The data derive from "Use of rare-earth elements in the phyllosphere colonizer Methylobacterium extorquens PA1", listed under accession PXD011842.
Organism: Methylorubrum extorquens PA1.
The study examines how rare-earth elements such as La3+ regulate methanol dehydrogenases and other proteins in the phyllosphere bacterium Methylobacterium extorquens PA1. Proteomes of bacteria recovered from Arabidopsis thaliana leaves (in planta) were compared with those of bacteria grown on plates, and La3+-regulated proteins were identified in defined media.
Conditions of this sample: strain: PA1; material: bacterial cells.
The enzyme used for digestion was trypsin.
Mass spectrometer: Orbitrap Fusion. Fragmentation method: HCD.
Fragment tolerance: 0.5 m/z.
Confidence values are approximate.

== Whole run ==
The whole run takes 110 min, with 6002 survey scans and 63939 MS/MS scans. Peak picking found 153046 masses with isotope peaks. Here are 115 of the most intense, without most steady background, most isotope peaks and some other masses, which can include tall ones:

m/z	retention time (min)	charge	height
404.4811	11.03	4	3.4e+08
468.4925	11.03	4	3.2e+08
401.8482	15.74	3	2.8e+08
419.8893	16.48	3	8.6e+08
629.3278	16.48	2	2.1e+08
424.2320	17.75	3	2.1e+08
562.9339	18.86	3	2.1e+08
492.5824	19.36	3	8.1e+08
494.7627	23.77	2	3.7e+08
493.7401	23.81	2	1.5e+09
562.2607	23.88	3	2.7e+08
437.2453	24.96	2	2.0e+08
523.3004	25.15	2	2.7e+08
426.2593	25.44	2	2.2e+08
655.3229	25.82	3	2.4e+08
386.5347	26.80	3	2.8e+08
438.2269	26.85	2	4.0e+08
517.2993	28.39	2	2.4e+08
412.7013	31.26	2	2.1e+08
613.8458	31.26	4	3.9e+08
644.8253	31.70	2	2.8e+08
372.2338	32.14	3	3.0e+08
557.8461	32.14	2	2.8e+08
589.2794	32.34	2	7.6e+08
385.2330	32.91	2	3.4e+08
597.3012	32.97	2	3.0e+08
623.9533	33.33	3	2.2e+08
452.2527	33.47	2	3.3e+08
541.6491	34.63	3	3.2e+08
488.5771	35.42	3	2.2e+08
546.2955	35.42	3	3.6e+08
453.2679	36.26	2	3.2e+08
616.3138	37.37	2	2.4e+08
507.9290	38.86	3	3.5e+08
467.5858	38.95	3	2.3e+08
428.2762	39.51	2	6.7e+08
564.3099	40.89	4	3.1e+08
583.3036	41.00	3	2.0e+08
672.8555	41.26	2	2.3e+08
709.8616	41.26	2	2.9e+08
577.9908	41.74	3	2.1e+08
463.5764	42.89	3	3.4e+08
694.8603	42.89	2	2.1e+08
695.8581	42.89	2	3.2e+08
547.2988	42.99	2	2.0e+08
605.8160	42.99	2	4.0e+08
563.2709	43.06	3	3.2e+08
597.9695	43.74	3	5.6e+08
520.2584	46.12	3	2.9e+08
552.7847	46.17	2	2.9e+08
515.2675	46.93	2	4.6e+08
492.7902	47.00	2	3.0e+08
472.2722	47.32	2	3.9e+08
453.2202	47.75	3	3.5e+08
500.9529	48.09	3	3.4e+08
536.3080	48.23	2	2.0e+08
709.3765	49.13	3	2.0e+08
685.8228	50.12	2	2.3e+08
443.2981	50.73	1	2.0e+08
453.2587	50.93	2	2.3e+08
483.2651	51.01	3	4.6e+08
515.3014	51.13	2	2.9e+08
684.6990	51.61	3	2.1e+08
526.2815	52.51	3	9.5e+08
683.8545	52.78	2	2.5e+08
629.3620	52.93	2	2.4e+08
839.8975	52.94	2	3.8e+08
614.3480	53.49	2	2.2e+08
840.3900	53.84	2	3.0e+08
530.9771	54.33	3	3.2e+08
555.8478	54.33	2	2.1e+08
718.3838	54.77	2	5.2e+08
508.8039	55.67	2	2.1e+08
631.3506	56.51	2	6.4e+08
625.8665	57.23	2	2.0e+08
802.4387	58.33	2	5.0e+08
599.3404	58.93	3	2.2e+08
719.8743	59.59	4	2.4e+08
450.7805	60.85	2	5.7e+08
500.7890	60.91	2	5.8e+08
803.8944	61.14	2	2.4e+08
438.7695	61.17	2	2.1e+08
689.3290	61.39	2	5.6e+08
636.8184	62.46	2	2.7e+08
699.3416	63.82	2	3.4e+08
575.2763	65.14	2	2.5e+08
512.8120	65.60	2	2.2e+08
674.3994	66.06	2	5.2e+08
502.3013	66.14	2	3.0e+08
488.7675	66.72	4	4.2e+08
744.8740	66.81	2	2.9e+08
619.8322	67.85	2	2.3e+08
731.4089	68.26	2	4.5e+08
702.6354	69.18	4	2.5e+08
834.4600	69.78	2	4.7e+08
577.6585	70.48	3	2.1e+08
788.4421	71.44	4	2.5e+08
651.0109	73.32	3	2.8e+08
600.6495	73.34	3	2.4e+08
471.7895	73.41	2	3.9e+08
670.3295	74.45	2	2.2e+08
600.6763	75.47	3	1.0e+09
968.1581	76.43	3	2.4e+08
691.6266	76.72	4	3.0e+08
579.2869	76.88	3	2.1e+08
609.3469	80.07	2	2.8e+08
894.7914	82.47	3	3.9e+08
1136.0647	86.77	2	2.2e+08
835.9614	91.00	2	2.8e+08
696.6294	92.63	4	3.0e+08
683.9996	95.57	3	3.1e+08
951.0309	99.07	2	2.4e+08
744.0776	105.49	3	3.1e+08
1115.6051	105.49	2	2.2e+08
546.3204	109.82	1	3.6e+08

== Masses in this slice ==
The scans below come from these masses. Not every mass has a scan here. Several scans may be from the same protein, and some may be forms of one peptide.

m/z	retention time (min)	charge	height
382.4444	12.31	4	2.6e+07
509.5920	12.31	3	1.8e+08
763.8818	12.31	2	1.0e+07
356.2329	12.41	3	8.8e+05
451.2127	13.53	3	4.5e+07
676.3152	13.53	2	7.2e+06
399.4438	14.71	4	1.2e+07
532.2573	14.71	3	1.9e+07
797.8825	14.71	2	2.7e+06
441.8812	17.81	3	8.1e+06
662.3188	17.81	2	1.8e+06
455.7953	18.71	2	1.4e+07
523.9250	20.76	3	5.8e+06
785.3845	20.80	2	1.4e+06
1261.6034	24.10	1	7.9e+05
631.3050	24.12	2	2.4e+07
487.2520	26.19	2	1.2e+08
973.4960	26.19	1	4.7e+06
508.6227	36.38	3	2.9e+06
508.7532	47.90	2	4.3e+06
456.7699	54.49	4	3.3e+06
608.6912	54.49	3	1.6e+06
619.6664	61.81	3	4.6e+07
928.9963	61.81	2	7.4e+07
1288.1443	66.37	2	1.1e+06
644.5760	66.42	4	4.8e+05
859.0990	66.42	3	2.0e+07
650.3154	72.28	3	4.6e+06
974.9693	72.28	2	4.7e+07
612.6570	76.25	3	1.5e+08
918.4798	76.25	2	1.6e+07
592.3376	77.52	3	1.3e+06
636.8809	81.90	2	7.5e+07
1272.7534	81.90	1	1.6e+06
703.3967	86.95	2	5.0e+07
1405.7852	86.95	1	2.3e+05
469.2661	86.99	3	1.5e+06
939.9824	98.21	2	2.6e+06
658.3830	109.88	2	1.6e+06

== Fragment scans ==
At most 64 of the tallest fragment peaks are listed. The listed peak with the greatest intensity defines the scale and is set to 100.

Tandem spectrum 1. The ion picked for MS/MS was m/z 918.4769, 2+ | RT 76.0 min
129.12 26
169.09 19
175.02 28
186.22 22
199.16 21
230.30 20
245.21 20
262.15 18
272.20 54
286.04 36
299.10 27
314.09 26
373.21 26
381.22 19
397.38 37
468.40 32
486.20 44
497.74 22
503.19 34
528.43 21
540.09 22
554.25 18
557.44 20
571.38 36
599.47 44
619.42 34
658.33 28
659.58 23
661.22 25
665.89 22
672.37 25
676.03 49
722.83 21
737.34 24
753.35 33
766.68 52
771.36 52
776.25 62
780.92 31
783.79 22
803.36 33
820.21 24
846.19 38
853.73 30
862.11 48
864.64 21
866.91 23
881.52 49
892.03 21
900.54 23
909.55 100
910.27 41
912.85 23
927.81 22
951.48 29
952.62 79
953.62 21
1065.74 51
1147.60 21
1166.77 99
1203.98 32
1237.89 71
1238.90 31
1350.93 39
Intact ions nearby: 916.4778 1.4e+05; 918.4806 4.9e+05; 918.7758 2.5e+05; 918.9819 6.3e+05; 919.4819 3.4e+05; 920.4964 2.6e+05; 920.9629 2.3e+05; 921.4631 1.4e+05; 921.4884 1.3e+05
Annotation:
- 175.02: y1
- 262.15: y2
- 766.68: y6
- 881.52: y7
- 952.62: y8
- 1065.74: y9
- 1166.77: y10
- 1237.89: y11
- 619.42: y11++
- 1350.93: y12
- 676.03: y12++
- 776.25: y14++
- 862.11: y16++
- 286.04: b3
- 486.20: b5
- 599.47: b6
- 771.36: b8
- 245.21: y2-NH3
- 373.21: y3-NH3
- 864.64: y7-NH3
- 468.40: b5-H2O
- 909.55: prec-H2O++
- 953.62: y8 isotope
- 1238.90: y11 isotope
Candidate peptides:
  LGDAELATLADKFTQSR	secure
Protein: Cyclic nucleotide-binding domain-containing protein (eshA, A0A1P8QJB3, Methylorubrum extorquens)

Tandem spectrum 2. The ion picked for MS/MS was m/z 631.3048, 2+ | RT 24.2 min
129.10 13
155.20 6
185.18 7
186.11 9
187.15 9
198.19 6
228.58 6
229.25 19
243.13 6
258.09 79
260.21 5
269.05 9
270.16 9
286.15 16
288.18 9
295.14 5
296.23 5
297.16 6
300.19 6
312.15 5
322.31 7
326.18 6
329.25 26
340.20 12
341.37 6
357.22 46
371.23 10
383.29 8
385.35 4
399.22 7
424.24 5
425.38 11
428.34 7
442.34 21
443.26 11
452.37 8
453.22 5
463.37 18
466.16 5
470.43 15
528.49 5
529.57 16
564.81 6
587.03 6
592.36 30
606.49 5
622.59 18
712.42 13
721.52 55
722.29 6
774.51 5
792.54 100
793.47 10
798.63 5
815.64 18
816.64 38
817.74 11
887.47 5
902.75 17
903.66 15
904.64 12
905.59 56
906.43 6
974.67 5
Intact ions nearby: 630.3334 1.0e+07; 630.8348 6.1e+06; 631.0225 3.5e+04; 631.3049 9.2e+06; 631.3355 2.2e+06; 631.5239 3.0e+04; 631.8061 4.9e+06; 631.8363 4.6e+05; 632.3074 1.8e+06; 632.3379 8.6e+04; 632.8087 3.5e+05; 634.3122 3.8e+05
Annotation:
- 463.37: y5
- 592.36: y6
- 721.52: y7
- 792.54: y8
- 905.59: y9
- 129.10: b2
- 258.09: b3
- 357.22: b4
- 470.43: b5
- 774.51: y8-H2O
- 887.47: y9-H2O
- 452.37: b5-H2O
- 329.25: a4
- 442.34: a5
- 622.59: prec-H2O++
- 793.47: y8 isotope
- 906.43: y9 isotope
Candidate peptides:
  AGEVIAEEGSSGR	secure
Protein: Cyclic nucleotide-binding domain-containing protein (eshA, A0A1P8QJB3, Methylorubrum extorquens)

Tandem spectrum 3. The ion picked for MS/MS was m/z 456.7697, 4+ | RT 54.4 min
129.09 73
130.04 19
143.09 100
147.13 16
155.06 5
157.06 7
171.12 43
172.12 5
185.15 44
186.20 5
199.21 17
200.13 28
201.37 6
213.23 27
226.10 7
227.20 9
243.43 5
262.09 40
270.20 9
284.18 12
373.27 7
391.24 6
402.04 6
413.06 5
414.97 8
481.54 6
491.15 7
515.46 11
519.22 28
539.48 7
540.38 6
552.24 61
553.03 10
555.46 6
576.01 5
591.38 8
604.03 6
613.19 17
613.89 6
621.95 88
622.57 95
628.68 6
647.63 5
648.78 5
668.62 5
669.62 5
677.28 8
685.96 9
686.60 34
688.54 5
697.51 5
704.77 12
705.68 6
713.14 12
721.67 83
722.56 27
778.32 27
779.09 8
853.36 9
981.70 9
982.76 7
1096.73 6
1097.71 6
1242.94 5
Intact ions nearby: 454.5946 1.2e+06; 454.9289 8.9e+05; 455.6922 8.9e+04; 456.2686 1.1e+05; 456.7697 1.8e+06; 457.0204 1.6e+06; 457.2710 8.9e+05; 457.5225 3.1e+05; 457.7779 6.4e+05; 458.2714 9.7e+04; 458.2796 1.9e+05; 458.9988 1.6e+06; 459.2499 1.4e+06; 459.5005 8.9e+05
Annotation:
- 147.13: y1
- 262.09: y2
- 391.24: y3
- 591.38: y5
- 621.95: y11++
- 414.97: y11+++
- 685.96: y12++
- 721.67: y13++
- 778.32: y14++
- 519.22: y14+++
- 552.24: y15+++
- 171.12: b2
- 270.20: b3
- 129.09: y1-H2O
- 373.27: y3-H2O
- 143.09: a2
Candidate peptides:
  AVVLAKPGRIDLSLEDK	secure
Protein: Cyclic nucleotide-binding domain-containing protein (eshA, A0A1P8QJB3, Methylorubrum extorquens)

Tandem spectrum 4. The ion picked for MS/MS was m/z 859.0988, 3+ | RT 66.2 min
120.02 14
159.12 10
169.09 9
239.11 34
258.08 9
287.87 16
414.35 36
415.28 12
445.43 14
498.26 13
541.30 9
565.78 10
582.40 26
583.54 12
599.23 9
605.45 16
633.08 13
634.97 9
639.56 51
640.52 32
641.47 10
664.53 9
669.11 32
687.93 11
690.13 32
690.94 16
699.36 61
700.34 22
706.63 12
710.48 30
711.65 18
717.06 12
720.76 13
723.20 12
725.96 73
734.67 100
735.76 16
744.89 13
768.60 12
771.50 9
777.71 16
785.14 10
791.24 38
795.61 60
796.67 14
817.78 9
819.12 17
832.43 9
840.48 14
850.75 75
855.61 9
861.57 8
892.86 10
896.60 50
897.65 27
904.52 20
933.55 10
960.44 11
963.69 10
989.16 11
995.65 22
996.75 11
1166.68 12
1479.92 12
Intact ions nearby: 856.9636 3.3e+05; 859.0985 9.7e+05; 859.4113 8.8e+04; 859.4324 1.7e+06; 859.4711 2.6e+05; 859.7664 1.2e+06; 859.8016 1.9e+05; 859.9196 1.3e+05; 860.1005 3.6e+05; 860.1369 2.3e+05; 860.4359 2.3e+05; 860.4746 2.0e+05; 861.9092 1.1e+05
Annotation:
- 414.35: y4
- 582.40: y6
- 639.56: y7
- 710.48: y8
- 896.60: y10
- 995.65: y11
- 1166.68: b11
- 734.67: b14++
- 791.24: b15++
- 840.48: b16++
- 933.55: b18++
- 169.09: b2-NH3
- 690.13: b13-H2O++
- 771.50: a8
- 120.02: imm. F
- 415.28: y4 isotope
- 583.54: y6 isotope
- 897.65: y10 isotope
- 996.75: y11 isotope
Candidate peptides:
  QGLATRGDYFGDDALVGEAGPAPAVK	probable
Protein: Cyclic nucleotide-binding domain-containing protein (eshA, A0A1P8QJB3, Methylorubrum extorquens)

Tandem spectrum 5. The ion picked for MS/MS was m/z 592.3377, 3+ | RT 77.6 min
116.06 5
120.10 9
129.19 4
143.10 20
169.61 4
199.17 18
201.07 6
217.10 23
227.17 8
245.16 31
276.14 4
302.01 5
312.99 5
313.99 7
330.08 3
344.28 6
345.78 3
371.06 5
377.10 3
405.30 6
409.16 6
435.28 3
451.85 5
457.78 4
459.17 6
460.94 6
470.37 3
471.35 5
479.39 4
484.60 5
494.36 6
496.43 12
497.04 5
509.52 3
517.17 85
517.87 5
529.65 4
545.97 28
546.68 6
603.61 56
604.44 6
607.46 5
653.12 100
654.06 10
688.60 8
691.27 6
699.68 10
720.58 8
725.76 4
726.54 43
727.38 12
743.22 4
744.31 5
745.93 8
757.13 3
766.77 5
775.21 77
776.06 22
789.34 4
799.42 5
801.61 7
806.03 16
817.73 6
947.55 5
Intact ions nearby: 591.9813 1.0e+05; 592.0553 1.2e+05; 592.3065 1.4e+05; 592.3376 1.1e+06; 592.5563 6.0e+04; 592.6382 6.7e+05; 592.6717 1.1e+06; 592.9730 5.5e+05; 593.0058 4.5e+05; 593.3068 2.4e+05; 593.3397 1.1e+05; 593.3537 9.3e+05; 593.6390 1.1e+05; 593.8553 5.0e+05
Annotation:
- 460.94: y8++
- 496.43: y9++
- 545.97: y10++
- 603.61: y11++
- 653.12: y12++
- 726.54: y13++
- 775.21: y14++
- 517.17: y14+++
- 227.17: b2
- 471.35: b4
- 199.17: a2
- 120.10: imm. F
Candidate peptides:
  LLPFVDVAGGVYRVNR	secure
Protein: Cyclic nucleotide-binding domain-containing protein (eshA, A0A1P8QJB3, Methylorubrum extorquens)

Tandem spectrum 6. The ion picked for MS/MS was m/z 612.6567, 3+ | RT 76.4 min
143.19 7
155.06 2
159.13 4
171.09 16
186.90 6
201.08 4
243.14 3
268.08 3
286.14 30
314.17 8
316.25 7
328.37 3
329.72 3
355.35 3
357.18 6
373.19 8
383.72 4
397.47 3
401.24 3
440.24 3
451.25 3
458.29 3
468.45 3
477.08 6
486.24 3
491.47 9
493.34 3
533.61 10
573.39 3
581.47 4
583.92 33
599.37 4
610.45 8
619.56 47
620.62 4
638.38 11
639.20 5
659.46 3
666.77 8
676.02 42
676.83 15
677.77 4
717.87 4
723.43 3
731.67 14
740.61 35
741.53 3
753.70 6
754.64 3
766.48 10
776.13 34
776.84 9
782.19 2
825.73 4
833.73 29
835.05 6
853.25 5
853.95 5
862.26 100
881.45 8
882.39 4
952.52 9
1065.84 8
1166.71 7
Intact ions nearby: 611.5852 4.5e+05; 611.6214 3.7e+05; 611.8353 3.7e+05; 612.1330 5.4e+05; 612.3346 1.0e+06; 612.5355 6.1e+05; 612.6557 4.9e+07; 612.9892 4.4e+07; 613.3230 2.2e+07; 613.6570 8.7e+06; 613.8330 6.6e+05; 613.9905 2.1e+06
Same neutral mass as scan 1, in a different charge state and at about the same time. Recurring here: scan 1's y6, y7, y8, y10, y11++, y12++, y14++ and y16++.
Annotation:
- 491.47: y4
- 638.38: y5
- 766.48: y6
- 881.45: y7
- 952.52: y8
- 533.61: y9++
- 1166.71: y10
- 583.92: y10++
- 619.56: y11++
- 676.02: y12++
- 740.61: y13++
- 776.13: y14++
- 833.73: y15++
- 862.26: y16++
- 171.09: b2
- 286.14: b3
- 357.18: b4
- 486.24: b5
- 599.37: b6
- 373.19: y3-NH3
- 610.45: y11-H2O++
- 731.67: y13-H2O++
- 268.08: b3-H2O
- 143.19: a2
- 458.29: a5
- 639.20: y5 isotope
- 882.39: y7 isotope
Candidate peptides:
  LGDAELATLADKFTQSR	secure
Protein: Cyclic nucleotide-binding domain-containing protein (eshA, A0A1P8QJB3, Methylorubrum extorquens)

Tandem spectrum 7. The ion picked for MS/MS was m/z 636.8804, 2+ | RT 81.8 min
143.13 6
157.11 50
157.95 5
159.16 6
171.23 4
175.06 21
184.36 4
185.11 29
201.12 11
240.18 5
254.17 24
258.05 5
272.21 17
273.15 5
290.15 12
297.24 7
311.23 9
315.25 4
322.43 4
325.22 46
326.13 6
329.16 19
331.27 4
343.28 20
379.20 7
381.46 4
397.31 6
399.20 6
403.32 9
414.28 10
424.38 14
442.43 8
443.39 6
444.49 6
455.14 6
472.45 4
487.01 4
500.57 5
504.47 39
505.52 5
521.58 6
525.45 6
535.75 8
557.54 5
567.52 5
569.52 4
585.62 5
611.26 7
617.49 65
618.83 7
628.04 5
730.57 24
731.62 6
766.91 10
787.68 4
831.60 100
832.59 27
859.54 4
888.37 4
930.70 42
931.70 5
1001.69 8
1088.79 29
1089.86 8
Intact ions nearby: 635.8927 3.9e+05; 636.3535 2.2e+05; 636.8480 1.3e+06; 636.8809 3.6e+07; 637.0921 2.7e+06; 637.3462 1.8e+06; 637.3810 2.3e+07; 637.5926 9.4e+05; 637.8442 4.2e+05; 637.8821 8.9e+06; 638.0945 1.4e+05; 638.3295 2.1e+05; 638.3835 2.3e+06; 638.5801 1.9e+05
Annotation:
- 175.06: y1
- 290.15: y2
- 403.32: y3
- 504.47: y4
- 617.49: y5
- 730.57: y6
- 831.60: y7
- 930.70: y8
- 1001.69: y9
- 1088.79: y10
- 185.11: b2
- 272.21: b3
- 343.28: b4
- 442.43: b5
- 254.17: b3-H2O
- 325.22: b4-H2O
- 424.38: b5-H2O
- 525.45: b6-H2O
- 315.25: a4
- 414.28: a5
- 157.11: a2 or y1-H2O
- 628.04: prec-H2O++
- 505.52: y4 isotope
- 731.62: y6 isotope
- 832.59: y7 isotope
- 931.70: y8 isotope
- 1089.86: y10 isotope
Candidate peptides:
  ALSAVTLLTLDR	secure
Protein: Cyclic nucleotide-binding domain-containing protein (eshA, A0A1P8QJB3, Methylorubrum extorquens)

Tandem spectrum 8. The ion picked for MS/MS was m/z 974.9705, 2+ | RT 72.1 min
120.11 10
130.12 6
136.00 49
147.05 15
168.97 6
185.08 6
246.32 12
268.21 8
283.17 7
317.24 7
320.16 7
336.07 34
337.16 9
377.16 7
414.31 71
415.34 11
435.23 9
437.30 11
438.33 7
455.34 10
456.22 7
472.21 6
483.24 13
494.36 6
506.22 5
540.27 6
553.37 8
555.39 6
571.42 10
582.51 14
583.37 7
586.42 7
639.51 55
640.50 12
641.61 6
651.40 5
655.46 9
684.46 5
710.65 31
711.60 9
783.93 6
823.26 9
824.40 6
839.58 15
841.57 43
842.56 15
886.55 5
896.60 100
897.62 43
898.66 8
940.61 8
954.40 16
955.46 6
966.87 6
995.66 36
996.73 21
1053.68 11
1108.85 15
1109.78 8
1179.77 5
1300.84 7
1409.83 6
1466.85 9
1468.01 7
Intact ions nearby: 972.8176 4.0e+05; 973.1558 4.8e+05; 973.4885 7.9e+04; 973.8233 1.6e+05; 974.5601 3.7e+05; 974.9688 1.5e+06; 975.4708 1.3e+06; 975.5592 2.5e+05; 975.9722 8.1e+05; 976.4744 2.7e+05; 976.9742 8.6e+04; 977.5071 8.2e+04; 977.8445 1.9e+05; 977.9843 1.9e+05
Against scan 4, this peptide measures about 626.35 Da lighter. The peaks in common include that scan's y4, y6, y7, y8, y10 and y11. Shifted by that mass: that scan's b11 to 540.27 (b5 here).
Annotation:
- 147.05: y1
- 246.32: y2
- 317.24: y3
- 414.31: y4
- 582.51: y6
- 639.51: y7
- 710.65: y8
- 839.58: y9
- 896.60: y10
- 995.66: y11
- 1108.85: y12
- 1179.77: y13
- 1409.83: y15
- 1466.85: y16
- 336.07: b3
- 483.24: b4
- 540.27: b5
- 655.46: b6
- 841.57: b8
- 954.40: b9
- 1053.68: b10
- 130.12: y1-NH3
- 823.26: b8-H2O
- 455.34: a4
- 120.11: imm. F
- 136.00: imm. Y
- 415.34: y4 isotope
- 583.37: y6 isotope
- 640.50: y7 isotope
- 711.60: y8 isotope
- 824.40: b8-H2O isotope
- 842.56: b8 isotope
- 897.62: y10 isotope
- 955.46: b9 isotope
- 996.73: y11 isotope
- 1109.78: y12 isotope
- 1468.01: y16 isotope
Candidate peptides:
  GDYFGDDALVGEAGPAPAVK	secure
Protein: Cyclic nucleotide-binding domain-containing protein (eshA, A0A1P8QJB3, Methylorubrum extorquens)

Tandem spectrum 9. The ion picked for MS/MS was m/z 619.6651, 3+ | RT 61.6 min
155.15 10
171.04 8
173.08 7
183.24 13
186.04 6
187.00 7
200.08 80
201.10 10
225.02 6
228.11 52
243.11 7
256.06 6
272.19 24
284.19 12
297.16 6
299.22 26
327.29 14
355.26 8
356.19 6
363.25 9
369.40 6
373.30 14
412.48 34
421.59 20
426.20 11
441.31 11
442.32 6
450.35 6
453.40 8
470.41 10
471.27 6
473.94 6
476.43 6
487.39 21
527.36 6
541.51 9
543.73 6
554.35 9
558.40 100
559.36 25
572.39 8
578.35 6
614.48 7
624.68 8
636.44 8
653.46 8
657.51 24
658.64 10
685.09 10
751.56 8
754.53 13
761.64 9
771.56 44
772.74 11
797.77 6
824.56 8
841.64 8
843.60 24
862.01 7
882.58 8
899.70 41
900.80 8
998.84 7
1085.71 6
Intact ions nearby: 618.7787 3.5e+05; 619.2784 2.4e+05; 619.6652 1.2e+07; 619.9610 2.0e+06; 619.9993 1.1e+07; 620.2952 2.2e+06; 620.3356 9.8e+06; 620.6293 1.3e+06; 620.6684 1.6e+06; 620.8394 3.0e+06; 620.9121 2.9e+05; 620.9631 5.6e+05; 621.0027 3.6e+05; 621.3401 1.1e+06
Annotation:
- 272.19: y2
- 373.30: y3
- 487.39: y4
- 558.40: y5
- 657.51: y6
- 771.56: y7
- 899.70: y8
- 450.35: y8++
- 1085.71: y10
- 228.11: b2
- 299.22: b3
- 572.39: b6
- 355.26: y3-H2O
- 882.58: y8-NH3
- 685.09: y13-H2O++
- 453.40: b5-H2O
- 554.35: b6-H2O
- 653.46: b7-H2O
- 421.59: b9-H2O++
- 754.53: b8-H2O or y7-NH3
- 559.36: y5 isotope
- 658.64: y6 isotope
- 772.74: y7 isotope
- 900.80: y8 isotope
Candidate peptides:
  NLATATVTSVQNVANTPR	secure
Protein: Cyclic nucleotide-binding domain-containing protein (eshA, A0A1P8QJB3, Methylorubrum extorquens)

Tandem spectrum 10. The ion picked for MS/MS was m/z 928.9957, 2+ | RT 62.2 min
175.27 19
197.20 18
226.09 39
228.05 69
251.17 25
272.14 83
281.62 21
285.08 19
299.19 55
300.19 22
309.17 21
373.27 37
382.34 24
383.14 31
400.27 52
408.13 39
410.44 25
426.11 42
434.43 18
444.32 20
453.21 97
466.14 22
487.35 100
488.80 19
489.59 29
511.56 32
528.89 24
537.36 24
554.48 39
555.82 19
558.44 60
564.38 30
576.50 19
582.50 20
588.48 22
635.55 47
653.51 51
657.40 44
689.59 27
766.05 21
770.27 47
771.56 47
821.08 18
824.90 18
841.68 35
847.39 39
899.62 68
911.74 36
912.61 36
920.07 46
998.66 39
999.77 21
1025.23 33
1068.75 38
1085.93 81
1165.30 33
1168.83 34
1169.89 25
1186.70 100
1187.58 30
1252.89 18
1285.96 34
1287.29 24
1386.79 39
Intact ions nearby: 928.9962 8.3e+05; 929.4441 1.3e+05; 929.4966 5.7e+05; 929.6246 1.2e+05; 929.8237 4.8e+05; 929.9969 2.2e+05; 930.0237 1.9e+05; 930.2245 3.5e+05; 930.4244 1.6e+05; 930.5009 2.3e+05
The same neutral mass as scan 9, in a different charge state. Recurring here: scan 9's y2, y3, y4, y5, y6, y7, y8 and y10.
Annotation:
- 175.27: y1
- 272.14: y2
- 373.27: y3
- 487.35: y4
- 558.44: y5
- 657.40: y6
- 771.56: y7
- 899.62: y8
- 998.66: y9
- 1085.93: y10
- 1186.70: y11
- 1285.96: y12
- 1386.79: y13
- 228.05: b2
- 299.19: b3
- 400.27: b4
- 382.34: b4-H2O
- 653.51: b7-H2O
- 920.07: prec-H2O++
- 999.77: y9 isotope
- 1187.58: y11 isotope
Candidate peptides:
  NLATATVTSVQNVANTPR	secure
Protein: Cyclic nucleotide-binding domain-containing protein (eshA, A0A1P8QJB3, Methylorubrum extorquens)

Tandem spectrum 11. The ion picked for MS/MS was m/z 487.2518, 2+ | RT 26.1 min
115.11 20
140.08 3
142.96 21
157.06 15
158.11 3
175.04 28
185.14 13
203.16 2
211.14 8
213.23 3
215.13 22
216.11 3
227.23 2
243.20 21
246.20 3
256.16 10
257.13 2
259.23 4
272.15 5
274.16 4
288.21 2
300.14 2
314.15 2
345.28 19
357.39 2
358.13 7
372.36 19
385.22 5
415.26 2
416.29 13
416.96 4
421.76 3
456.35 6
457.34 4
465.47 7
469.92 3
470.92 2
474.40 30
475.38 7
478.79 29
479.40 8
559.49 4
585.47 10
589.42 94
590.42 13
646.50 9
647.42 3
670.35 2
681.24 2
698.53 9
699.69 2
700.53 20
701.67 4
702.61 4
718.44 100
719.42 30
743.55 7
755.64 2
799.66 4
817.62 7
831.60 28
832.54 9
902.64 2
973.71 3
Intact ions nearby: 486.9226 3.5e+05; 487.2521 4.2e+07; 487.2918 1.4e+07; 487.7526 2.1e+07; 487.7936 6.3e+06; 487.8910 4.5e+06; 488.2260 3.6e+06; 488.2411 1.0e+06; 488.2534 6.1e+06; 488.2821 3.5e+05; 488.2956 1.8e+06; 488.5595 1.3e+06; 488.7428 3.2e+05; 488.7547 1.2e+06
Annotation:
- 175.04: y1
- 274.16: y2
- 345.28: y3
- 474.40: y4
- 589.42: y5
- 718.44: y6
- 831.60: y7
- 416.29: y7++
- 142.96: b2
- 256.16: b3
- 385.22: b4
- 700.53: b7
- 799.66: b8
- 157.06: y1-H2O
- 456.35: y4-H2O
- 115.11: a2
- 357.39: a4
- 475.38: y4 isotope
- 590.42: y5 isotope
- 701.67: b7 isotope
- 719.42: y6 isotope
- 832.54: y7 isotope
Candidate peptides:
  AAIEDEAVR	secure
Protein: Cyclic nucleotide-binding domain-containing protein (eshA, A0A1P8QJB3, Methylorubrum extorquens)

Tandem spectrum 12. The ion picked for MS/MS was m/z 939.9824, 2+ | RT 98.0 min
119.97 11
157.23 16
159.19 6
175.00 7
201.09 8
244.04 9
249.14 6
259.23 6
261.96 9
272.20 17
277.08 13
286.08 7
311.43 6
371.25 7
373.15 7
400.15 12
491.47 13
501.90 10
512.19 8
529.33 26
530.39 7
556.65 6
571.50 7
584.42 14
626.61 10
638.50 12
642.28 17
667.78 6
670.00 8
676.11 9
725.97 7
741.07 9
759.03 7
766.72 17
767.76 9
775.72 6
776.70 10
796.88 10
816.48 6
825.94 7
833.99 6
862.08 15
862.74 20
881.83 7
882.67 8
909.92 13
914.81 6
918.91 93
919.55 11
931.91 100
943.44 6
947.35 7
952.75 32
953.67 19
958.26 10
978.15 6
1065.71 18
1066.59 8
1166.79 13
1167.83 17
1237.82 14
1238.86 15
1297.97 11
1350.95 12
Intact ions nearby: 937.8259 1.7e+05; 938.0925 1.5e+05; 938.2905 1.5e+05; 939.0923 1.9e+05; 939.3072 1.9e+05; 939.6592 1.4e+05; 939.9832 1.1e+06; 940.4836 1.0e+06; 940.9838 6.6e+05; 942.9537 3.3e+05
Against scan 6, the neutral mass is about 43.00 Da heavier. Shared peaks include that scan's y4, y5, y6, y7, y8, y10, y12++ and y16++. Shifted by that mass: scan 6's b4 to 400.15, b5 to 529.33, b6 to 642.28.
Annotation:
- 491.47: y4
- 638.50: y5
- 766.72: y6
- 881.83: y7
- 952.75: y8
- 1065.71: y9
- 1166.79: y10
- 1237.82: y11
- 1350.95: y12
- 676.11: y12++
- 862.08: y16++
- 157.23: b1
- 400.15: b4
- 529.33: b5
- 642.28: b6
- 311.43: b3-H2O
- 530.39: b5 isotope
- 767.76: y6 isotope
- 953.67: y8 isotope
- 1066.59: y9 isotope
Candidate peptides:
  [+43.0058]-LGDAELATLADKFTQSR	probable
Protein: Cyclic nucleotide-binding domain-containing protein (eshA, A0A1P8QJB3, Methylorubrum extorquens)

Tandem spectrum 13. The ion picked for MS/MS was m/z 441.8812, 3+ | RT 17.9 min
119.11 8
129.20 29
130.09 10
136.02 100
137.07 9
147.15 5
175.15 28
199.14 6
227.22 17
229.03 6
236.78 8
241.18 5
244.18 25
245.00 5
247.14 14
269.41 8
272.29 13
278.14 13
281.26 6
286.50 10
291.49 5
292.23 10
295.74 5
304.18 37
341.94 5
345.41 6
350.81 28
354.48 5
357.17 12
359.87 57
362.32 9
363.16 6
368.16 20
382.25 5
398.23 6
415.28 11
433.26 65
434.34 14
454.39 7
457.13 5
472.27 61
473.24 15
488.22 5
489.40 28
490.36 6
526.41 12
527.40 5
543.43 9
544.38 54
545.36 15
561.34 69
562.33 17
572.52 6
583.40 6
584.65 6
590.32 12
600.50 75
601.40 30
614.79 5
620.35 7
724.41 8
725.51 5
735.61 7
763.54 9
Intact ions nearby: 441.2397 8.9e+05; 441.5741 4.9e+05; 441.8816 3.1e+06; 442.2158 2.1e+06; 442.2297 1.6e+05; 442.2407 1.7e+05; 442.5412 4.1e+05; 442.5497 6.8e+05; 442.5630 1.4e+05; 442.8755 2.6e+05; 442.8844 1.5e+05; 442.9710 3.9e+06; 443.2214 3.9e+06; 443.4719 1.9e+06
Annotation:
- 175.15: y1
- 304.18: y2
- 433.26: y3
- 561.34: y4
- 281.26: y4++
- 724.41: y5
- 244.18: b2
- 357.17: b3
- 472.27: b4
- 236.78: b4++
- 763.54: b6
- 382.25: b6++
- 415.28: y3-H2O
- 227.22: b2-NH3
- 136.02: imm. Y
- 434.34: y3 isotope
- 473.24: b4 isotope
- 562.33: y4 isotope
Candidate peptides:
  SRIDQYQEER	secure
Protein: Cyclic nucleotide-binding domain-containing protein (eshA, A0A1P8QJB3, Methylorubrum extorquens)

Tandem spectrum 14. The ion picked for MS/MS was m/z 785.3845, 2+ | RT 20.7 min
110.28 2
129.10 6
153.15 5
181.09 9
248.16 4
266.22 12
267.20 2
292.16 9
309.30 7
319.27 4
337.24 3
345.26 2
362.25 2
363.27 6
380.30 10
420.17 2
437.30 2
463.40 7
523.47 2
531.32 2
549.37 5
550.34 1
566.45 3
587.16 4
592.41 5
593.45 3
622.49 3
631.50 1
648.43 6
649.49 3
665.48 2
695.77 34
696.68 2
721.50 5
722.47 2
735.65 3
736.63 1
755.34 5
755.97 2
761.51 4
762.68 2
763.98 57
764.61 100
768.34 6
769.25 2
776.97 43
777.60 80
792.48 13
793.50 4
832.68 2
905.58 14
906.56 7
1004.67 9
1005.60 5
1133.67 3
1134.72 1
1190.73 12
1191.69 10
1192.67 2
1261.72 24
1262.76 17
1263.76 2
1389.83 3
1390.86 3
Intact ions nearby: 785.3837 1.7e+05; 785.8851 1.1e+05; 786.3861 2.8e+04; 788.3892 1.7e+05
Against scan 2, the neutral mass is about 308.16 Da heavier. Recurring here: scan 2's y5, y6, y7, y8 and y9. Moved by the same mass: scan 2's b2 to 437.30 (b4 here), b3 to 566.45 (b5 here), b4 to 665.48 (b6 here).
Annotation:
- 319.27: y3
- 463.40: y5
- 592.41: y6
- 721.50: y7
- 792.48: y8
- 905.58: y9
- 1004.67: y10
- 1133.67: y11
- 1190.73: y12
- 1261.72: y13
- 1389.83: y14
- 695.77: y14++
- 181.09: b1
- 309.30: b2
- 380.30: b3
- 437.30: b4
- 566.45: b5
- 665.48: b6
- 622.49: y13-H2O++
- 292.16: b2-NH3
- 363.27: b3-NH3
- 549.37: b5-NH3
- 648.43: b6-NH3
- 761.51: b7-NH3
- 153.15: a1
- 110.28: imm. H
- 550.34: b5-NH3 isotope
- 649.49: b6-NH3 isotope
- 722.47: y7 isotope
- 762.68: b7-NH3 isotope
- 793.50: y8 isotope
- 906.56: y9 isotope
- 1005.60: y10 isotope
- 1134.72: y11 isotope
- 1191.69: y12 isotope
- 1262.76: y13 isotope
- 1390.86: y14 isotope
Candidate peptides:
  [+43.0058]-HKAGEVIAEEGSSGR	probable
Protein: Cyclic nucleotide-binding domain-containing protein (eshA, A0A1P8QJB3, Methylorubrum extorquens)

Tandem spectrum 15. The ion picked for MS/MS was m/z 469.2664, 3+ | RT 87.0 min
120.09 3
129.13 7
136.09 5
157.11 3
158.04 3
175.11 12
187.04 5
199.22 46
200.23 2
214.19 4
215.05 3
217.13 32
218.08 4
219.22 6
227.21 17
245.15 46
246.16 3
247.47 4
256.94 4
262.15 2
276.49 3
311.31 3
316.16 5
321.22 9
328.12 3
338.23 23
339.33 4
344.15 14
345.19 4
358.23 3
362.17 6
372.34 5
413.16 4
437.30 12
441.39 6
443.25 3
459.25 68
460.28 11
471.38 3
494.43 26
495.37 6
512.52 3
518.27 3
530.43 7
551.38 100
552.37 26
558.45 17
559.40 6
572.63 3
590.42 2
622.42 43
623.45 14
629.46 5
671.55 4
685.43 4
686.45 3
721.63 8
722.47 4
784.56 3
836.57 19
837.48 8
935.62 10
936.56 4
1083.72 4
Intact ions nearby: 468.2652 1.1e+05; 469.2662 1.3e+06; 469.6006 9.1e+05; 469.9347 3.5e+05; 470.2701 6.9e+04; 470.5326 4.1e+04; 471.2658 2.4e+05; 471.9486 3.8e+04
Compared with scan 5, this peptide measures about 369.21 Da lighter. The peaks in common include scan 5's b2 and b4. Shifted by that mass, divided by the ion's charge: scan 5's y14++ to 590.42 (y11++ here).
Annotation:
- 175.11: y1
- 338.23: y2
- 437.30: y3
- 219.22: y3++
- 494.43: y4
- 551.38: y5
- 622.42: y6
- 721.63: y7
- 836.57: y8
- 935.62: y9
- 590.42: y11++
- 227.21: b2
- 471.38: b4
- 685.43: b6
- 784.56: b7
- 321.22: y2-NH3
- 459.25: y9-H2O++
- 199.22: a2
- 120.09: imm. F
- 136.09: imm. Y
- 495.37: y4 isotope
- 552.37: y5 isotope
- 623.45: y6 isotope
- 722.47: y7 isotope
- 837.48: y8 isotope
- 936.56: y9 isotope
Candidate peptides:
  LLPFVDVAGGVYR	secure
Protein: Cyclic nucleotide-binding domain-containing protein (eshA, A0A1P8QJB3, Methylorubrum extorquens)

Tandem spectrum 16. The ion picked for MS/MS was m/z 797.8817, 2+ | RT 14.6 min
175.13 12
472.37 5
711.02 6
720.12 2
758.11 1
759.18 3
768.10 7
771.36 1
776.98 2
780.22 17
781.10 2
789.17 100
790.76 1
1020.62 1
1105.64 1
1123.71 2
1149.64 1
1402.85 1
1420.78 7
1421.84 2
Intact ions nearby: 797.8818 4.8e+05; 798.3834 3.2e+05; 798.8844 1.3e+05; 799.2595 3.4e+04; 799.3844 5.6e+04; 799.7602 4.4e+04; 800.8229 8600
Annotation:
- 175.13: y1
- 1123.71: y8
- 472.37: b4
- 1020.62: b8
- 1149.64: b9
- 1420.78: b11
- 711.02: b11++
- 1105.64: y8-H2O
- 789.17: prec-H2O++
- 1421.84: b11 isotope
Candidate peptides:
  SRIDQYQEERDR	probable
Protein: Cyclic nucleotide-binding domain-containing protein (eshA, A0A1P8QJB3, Methylorubrum extorquens)

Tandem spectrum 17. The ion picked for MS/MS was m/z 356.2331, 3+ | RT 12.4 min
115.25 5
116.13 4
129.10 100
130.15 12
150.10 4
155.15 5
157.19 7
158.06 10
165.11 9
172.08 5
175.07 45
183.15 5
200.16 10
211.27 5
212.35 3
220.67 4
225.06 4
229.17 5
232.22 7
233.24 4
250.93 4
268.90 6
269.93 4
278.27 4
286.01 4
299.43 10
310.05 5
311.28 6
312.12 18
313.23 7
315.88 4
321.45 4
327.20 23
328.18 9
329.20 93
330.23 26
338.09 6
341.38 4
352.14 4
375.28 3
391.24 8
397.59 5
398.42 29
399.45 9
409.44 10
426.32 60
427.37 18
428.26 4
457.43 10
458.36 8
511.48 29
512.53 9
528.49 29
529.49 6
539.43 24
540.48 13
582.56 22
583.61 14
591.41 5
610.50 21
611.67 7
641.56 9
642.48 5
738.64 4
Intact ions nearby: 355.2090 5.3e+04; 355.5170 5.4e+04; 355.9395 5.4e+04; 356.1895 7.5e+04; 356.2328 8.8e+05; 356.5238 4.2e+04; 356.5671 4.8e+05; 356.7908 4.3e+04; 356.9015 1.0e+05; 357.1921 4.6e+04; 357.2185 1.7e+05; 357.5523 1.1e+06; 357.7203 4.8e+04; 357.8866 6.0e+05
Annotation:
- 175.07: y1
- 232.22: y2
- 329.20: y3
- 165.11: y3++
- 457.43: y4
- 528.49: y5
- 641.56: y6
- 321.45: y6++
- 327.20: b3
- 426.32: b4
- 539.43: b5
- 610.50: b6
- 738.64: b7
- 157.19: y1-H2O
- 158.06: y1-NH3
- 311.28: y3-H2O
- 129.10: a1
- 200.16: a2
- 299.43: a3
- 409.44: b8-H2O++ or b4-NH3
- 427.37: b4 isotope
- 529.49: y5 isotope
- 611.67: b6 isotope
- 642.48: y6 isotope
Candidate peptides:
  RAVVLAKPGR	secure
Protein: Cyclic nucleotide-binding domain-containing protein (eshA, A0A1P8QJB3, Methylorubrum extorquens)

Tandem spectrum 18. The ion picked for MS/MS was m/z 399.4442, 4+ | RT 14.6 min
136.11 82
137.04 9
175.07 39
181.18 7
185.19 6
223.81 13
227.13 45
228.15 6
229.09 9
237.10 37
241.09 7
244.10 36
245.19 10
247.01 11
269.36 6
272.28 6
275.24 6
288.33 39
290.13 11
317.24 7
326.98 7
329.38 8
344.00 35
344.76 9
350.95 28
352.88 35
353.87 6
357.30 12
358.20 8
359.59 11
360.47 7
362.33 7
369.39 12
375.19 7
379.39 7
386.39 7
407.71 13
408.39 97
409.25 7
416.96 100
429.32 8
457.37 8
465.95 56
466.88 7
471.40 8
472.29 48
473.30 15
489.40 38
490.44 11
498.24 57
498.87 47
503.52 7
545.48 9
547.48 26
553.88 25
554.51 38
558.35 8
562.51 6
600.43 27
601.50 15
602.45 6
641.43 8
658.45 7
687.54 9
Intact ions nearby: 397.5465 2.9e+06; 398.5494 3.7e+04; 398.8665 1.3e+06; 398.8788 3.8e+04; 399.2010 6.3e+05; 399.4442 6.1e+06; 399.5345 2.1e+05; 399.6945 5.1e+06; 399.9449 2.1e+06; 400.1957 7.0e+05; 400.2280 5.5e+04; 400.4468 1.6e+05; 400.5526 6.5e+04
Relative to scan 13, this peptide measures about 271.13 Da heavier. The peaks in common include that scan's b2, b3, b4 and y1. Shifted by that mass, divided by the ion's charge: scan 13's y4++ to 416.96 (y6++ here).
Annotation:
- 175.07: y1
- 290.13: y2
- 223.81: y3++
- 288.33: y4++
- 352.88: y5++
- 416.96: y6++
- 498.24: y7++
- 562.51: y8++
- 244.10: b2
- 357.30: b3
- 472.29: b4
- 600.43: b5
- 136.11: imm. Y
- 473.30: b4 isotope
Candidate peptides:
  SRIDQYQEERDR	secure
Protein: Cyclic nucleotide-binding domain-containing protein (eshA, A0A1P8QJB3, Methylorubrum extorquens)

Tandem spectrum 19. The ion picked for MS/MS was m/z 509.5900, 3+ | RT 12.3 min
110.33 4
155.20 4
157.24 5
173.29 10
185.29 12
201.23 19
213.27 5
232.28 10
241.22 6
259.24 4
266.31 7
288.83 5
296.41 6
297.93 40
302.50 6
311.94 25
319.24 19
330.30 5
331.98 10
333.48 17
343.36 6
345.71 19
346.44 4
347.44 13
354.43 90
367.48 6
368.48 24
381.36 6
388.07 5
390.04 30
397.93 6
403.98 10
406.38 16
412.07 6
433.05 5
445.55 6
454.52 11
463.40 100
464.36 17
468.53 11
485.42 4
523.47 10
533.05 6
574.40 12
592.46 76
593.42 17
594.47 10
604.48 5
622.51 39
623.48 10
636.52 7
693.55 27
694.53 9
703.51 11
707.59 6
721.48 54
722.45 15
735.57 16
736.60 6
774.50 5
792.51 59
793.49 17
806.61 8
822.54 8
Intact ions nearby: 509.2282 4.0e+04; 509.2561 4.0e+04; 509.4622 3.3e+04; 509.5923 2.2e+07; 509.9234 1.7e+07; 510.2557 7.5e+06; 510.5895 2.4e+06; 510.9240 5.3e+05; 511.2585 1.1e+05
Against scan 14, the neutral mass is about 43.01 Da lighter. The peaks in common include scan 14's y3, y5, y6, y7 and y8. Moved by the same mass: that scan's b2 to 266.31, b5 to 523.47, b6 to 622.51.
Annotation:
- 232.28: y2
- 319.24: y3
- 406.38: y4
- 463.40: y5
- 592.46: y6
- 721.48: y7
- 792.51: y8
- 266.31: b2
- 523.47: b5
- 622.51: b6
- 311.94: b6++
- 735.57: b7
- 368.48: b7++
- 806.61: b8
- 468.53: b9++
- 533.05: b10++
- 157.24: y1-H2O
- 574.40: y6-H2O
- 774.50: y8-H2O
- 604.48: b6-H2O
- 403.98: b8++ or b12+++
- 464.36: y5 isotope
- 593.42: y6 isotope
- 623.48: b6 isotope
- 722.45: y7 isotope
- 736.60: b7 isotope
- 793.49: y8 isotope
Candidate peptides:
  HKAGEVIAEEGSSGR	secure
Protein: Cyclic nucleotide-binding domain-containing protein (eshA, A0A1P8QJB3, Methylorubrum extorquens)

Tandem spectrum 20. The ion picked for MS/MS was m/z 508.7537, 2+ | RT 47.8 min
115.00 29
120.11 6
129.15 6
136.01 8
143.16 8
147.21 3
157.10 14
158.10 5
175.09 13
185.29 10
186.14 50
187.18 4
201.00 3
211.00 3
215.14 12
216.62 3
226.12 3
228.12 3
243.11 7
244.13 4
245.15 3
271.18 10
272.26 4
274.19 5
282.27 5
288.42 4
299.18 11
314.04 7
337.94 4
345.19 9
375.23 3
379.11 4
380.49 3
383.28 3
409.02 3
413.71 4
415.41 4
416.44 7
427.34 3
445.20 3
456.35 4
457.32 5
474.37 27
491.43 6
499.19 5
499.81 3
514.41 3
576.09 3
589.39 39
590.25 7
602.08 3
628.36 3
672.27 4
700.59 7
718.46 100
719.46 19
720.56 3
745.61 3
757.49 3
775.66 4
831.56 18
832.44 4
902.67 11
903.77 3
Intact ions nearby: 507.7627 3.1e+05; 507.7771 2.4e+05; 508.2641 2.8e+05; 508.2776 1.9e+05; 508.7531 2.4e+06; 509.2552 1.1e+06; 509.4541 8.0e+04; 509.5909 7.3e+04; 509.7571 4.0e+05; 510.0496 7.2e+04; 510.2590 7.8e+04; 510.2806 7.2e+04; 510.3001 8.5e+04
Against scan 11, the neutral mass is about 43.00 Da heavier. The peaks in common include that scan's y1, y2, y3, y4, y5, y6 and y7. Shifted by that mass: that scan's b2 to 186.14, b3 to 299.18.
Annotation:
- 175.09: y1
- 274.19: y2
- 345.19: y3
- 474.37: y4
- 589.39: y5
- 718.46: y6
- 831.56: y7
- 902.67: y8
- 115.00: b1
- 186.14: b2
- 299.18: b3
- 672.27: b6
- 157.10: y1-H2O
- 456.35: y4-H2O
- 457.32: y4-NH3
- 271.18: a3
- 590.25: y5 isotope
- 719.46: y6 isotope
- 832.44: y7 isotope
- 903.77: y8 isotope
Candidate peptides:
  [+43.0058]-AAIEDEAVR	probable
Protein: Cyclic nucleotide-binding domain-containing protein (eshA, A0A1P8QJB3, Methylorubrum extorquens)

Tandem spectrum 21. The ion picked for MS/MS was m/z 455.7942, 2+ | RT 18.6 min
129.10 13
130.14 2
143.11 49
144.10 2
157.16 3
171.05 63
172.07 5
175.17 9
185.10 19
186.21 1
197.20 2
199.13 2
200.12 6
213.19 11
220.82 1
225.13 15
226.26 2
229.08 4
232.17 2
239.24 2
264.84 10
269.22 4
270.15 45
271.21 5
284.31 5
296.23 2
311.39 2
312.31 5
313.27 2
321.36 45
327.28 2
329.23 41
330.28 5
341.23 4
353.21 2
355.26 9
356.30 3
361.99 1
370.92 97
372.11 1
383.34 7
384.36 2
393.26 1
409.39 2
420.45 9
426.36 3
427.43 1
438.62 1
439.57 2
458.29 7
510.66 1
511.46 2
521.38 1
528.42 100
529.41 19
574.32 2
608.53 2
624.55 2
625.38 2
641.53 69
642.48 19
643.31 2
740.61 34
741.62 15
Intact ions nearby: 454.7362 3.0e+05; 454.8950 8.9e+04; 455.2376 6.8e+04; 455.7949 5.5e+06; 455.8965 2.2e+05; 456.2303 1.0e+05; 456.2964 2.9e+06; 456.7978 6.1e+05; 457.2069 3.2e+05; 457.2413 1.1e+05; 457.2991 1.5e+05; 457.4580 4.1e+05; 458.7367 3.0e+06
Compared with scan 17, the neutral mass is about 156.10 Da lighter. Shared peaks include scan 17's y1, y3, y5, y6 and y6++. Moved by the same mass: scan 17's b3 to 171.05 (b2 here), b4 to 270.15 (b3 here), b5 to 383.34 (b4 here).
Annotation:
- 175.17: y1
- 329.23: y3
- 528.42: y5
- 264.84: y5++
- 641.53: y6
- 321.36: y6++
- 740.61: y7
- 370.92: y7++
- 420.45: y8++
- 171.05: b2
- 270.15: b3
- 383.34: b4
- 157.16: y1-H2O
- 312.31: y3-NH3
- 511.46: y5-NH3
- 143.11: a2
- 355.26: a4
- 426.36: a5
- 384.36: b4 isotope
- 529.41: y5 isotope
- 642.48: y6 isotope
- 741.62: y7 isotope
Candidate peptides:
  AVVLAKPGR	secure
Protein: Cyclic nucleotide-binding domain-containing protein (eshA, A0A1P8QJB3, Methylorubrum extorquens)

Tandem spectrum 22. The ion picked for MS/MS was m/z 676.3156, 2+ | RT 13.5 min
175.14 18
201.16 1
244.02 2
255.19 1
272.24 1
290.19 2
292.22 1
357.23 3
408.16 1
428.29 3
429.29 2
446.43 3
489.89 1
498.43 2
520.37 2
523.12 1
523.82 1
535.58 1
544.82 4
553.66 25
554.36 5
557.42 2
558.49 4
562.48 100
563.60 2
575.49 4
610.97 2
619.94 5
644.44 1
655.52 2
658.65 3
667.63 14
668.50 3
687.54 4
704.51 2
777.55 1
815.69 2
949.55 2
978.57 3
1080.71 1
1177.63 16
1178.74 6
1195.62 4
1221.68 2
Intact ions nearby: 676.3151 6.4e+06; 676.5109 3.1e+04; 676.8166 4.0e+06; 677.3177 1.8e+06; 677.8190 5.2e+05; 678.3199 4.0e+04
Relative to scan 18, the neutral mass is about 243.13 Da lighter. Shared peaks include scan 18's y1 and y8++. Shifted by that mass: that scan's b5 to 357.23 (b3 here).
Annotation:
- 175.14: y1
- 446.43: y3
- 575.49: y4
- 562.48: y8++
- 619.94: y9++
- 357.23: b3
- 520.37: b4
- 1177.63: b9
- 428.29: y3-H2O
- 558.49: y4-NH3
- 687.54: y5-NH3
- 978.57: y7-NH3
- 553.66: y8-H2O++
- 1221.68: y9-NH3
- 610.97: y9-H2O++
- 667.63: prec-H2O++
- 1178.74: b9 isotope
Candidate peptides:
  IDQYQEERDR	secure
Protein: Cyclic nucleotide-binding domain-containing protein (eshA, A0A1P8QJB3, Methylorubrum extorquens)

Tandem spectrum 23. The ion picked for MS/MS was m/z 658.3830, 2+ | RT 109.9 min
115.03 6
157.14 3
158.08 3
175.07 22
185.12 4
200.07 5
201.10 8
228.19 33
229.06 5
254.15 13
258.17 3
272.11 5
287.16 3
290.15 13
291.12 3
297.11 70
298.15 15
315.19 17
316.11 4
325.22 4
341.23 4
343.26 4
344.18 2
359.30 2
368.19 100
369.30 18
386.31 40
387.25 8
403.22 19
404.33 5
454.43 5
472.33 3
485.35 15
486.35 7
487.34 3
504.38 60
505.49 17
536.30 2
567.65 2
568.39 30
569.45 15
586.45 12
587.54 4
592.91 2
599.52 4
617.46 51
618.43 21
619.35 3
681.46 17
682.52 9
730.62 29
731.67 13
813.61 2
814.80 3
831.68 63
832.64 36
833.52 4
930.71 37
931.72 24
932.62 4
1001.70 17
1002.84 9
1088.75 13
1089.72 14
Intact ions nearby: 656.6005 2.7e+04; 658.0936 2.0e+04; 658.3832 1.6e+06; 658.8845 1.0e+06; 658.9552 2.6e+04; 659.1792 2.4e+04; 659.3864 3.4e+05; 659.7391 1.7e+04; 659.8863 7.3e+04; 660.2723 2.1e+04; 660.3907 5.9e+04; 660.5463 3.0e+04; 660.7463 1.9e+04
Compared with scan 7, this peptide measures about 43.01 Da heavier. The peaks in common include that scan's y3, y4, y5, y6, y7, y8, y9 and y10. Moved by the same mass: scan 7's b2 to 228.19, b3 to 315.19, b4 to 386.31, b5 to 485.35.
Annotation:
- 175.07: y1
- 290.15: y2
- 403.22: y3
- 504.38: y4
- 617.46: y5
- 730.62: y6
- 831.68: y7
- 930.71: y8
- 1001.70: y9
- 1088.75: y10
- 115.03: b1
- 228.19: b2
- 315.19: b3
- 386.31: b4
- 485.35: b5
- 586.45: b6
- 157.14: y1-H2O
- 599.52: y5-H2O
- 813.61: y7-H2O
- 368.19: b4-H2O
- 568.39: b6-H2O
- 681.46: b7-H2O
- 369.30: b4-H2O isotope
- 387.25: b4 isotope
- 404.33: y3 isotope
- 505.49: y4 isotope
- 569.45: b6-H2O isotope
- 587.54: b6 isotope
- 618.43: y5 isotope
- 682.52: b7-H2O isotope
- 731.67: y6 isotope
- 832.64: y7 isotope
- 931.72: y8 isotope
- 1002.84: y9 isotope
Candidate peptides:
  [+43.0058]-ALSAVTLLTLDR	probable
Protein: Cyclic nucleotide-binding domain-containing protein (eshA, A0A1P8QJB3, Methylorubrum extorquens)

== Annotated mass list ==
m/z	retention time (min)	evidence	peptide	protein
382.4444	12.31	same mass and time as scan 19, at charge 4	HKAGEVIAEEGSSGR	eshA
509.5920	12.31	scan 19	HKAGEVIAEEGSSGR	eshA
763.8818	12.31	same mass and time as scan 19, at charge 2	HKAGEVIAEEGSSGR	eshA
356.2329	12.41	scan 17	RAVVLAKPGR	eshA
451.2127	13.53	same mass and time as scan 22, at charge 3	IDQYQEERDR	eshA
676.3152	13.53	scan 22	IDQYQEERDR	eshA
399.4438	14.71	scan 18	SRIDQYQEERDR	eshA
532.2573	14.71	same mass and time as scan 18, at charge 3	SRIDQYQEERDR	eshA
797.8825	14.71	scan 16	SRIDQYQEERDR	eshA
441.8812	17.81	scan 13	SRIDQYQEER	eshA
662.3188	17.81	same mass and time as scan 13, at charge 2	SRIDQYQEER	eshA
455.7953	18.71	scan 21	AVVLAKPGR	eshA
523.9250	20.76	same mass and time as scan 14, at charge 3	[+43.0058]-HKAGEVIAEEGSSGR	eshA
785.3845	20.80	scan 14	[+43.0058]-HKAGEVIAEEGSSGR	eshA
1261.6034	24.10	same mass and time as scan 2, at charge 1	AGEVIAEEGSSGR	eshA
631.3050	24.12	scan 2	AGEVIAEEGSSGR	eshA
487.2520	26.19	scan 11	AAIEDEAVR	eshA
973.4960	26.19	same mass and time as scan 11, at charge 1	AAIEDEAVR	eshA
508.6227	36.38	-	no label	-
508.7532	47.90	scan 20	[+43.0058]-AAIEDEAVR	eshA
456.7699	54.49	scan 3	AVVLAKPGRIDLSLEDK	eshA
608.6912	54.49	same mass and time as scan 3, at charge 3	AVVLAKPGRIDLSLEDK	eshA
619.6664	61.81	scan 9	NLATATVTSVQNVANTPR	eshA
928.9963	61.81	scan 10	NLATATVTSVQNVANTPR	eshA
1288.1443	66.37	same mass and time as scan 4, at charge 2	QGLATRGDYFGDDALVGEAGPAPAVK	eshA
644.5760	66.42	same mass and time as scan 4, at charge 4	QGLATRGDYFGDDALVGEAGPAPAVK	eshA
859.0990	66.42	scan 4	QGLATRGDYFGDDALVGEAGPAPAVK	eshA
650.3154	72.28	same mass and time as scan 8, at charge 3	GDYFGDDALVGEAGPAPAVK	eshA
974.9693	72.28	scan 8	GDYFGDDALVGEAGPAPAVK	eshA
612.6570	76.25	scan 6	LGDAELATLADKFTQSR	eshA
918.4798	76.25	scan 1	LGDAELATLADKFTQSR	eshA
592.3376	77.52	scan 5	LLPFVDVAGGVYRVNR	eshA
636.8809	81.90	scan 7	ALSAVTLLTLDR	eshA
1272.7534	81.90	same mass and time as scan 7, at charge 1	ALSAVTLLTLDR	eshA
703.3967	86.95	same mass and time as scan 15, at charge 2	LLPFVDVAGGVYR	eshA
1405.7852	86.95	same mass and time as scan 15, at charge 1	LLPFVDVAGGVYR	eshA
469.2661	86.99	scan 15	LLPFVDVAGGVYR	eshA
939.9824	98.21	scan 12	[+43.0058]-LGDAELATLADKFTQSR	eshA
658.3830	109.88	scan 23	[+43.0058]-ALSAVTLLTLDR	eshA

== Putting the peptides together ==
- Scans 1, 2, 3, 4, 5, 6, 7, 8, 9, 10, 11, 12, 13, 14, 15, 16, 17, 18, 19, 20, 21, 22 and 23: 16 peptides of Cyclic nucleotide-binding domain-containing protein (eshA, A0A1P8QJB3, Methylorubrum extorquens). These scans cover residues 15-32, 37-70, 88-119 and 143-201 of its 463 residues.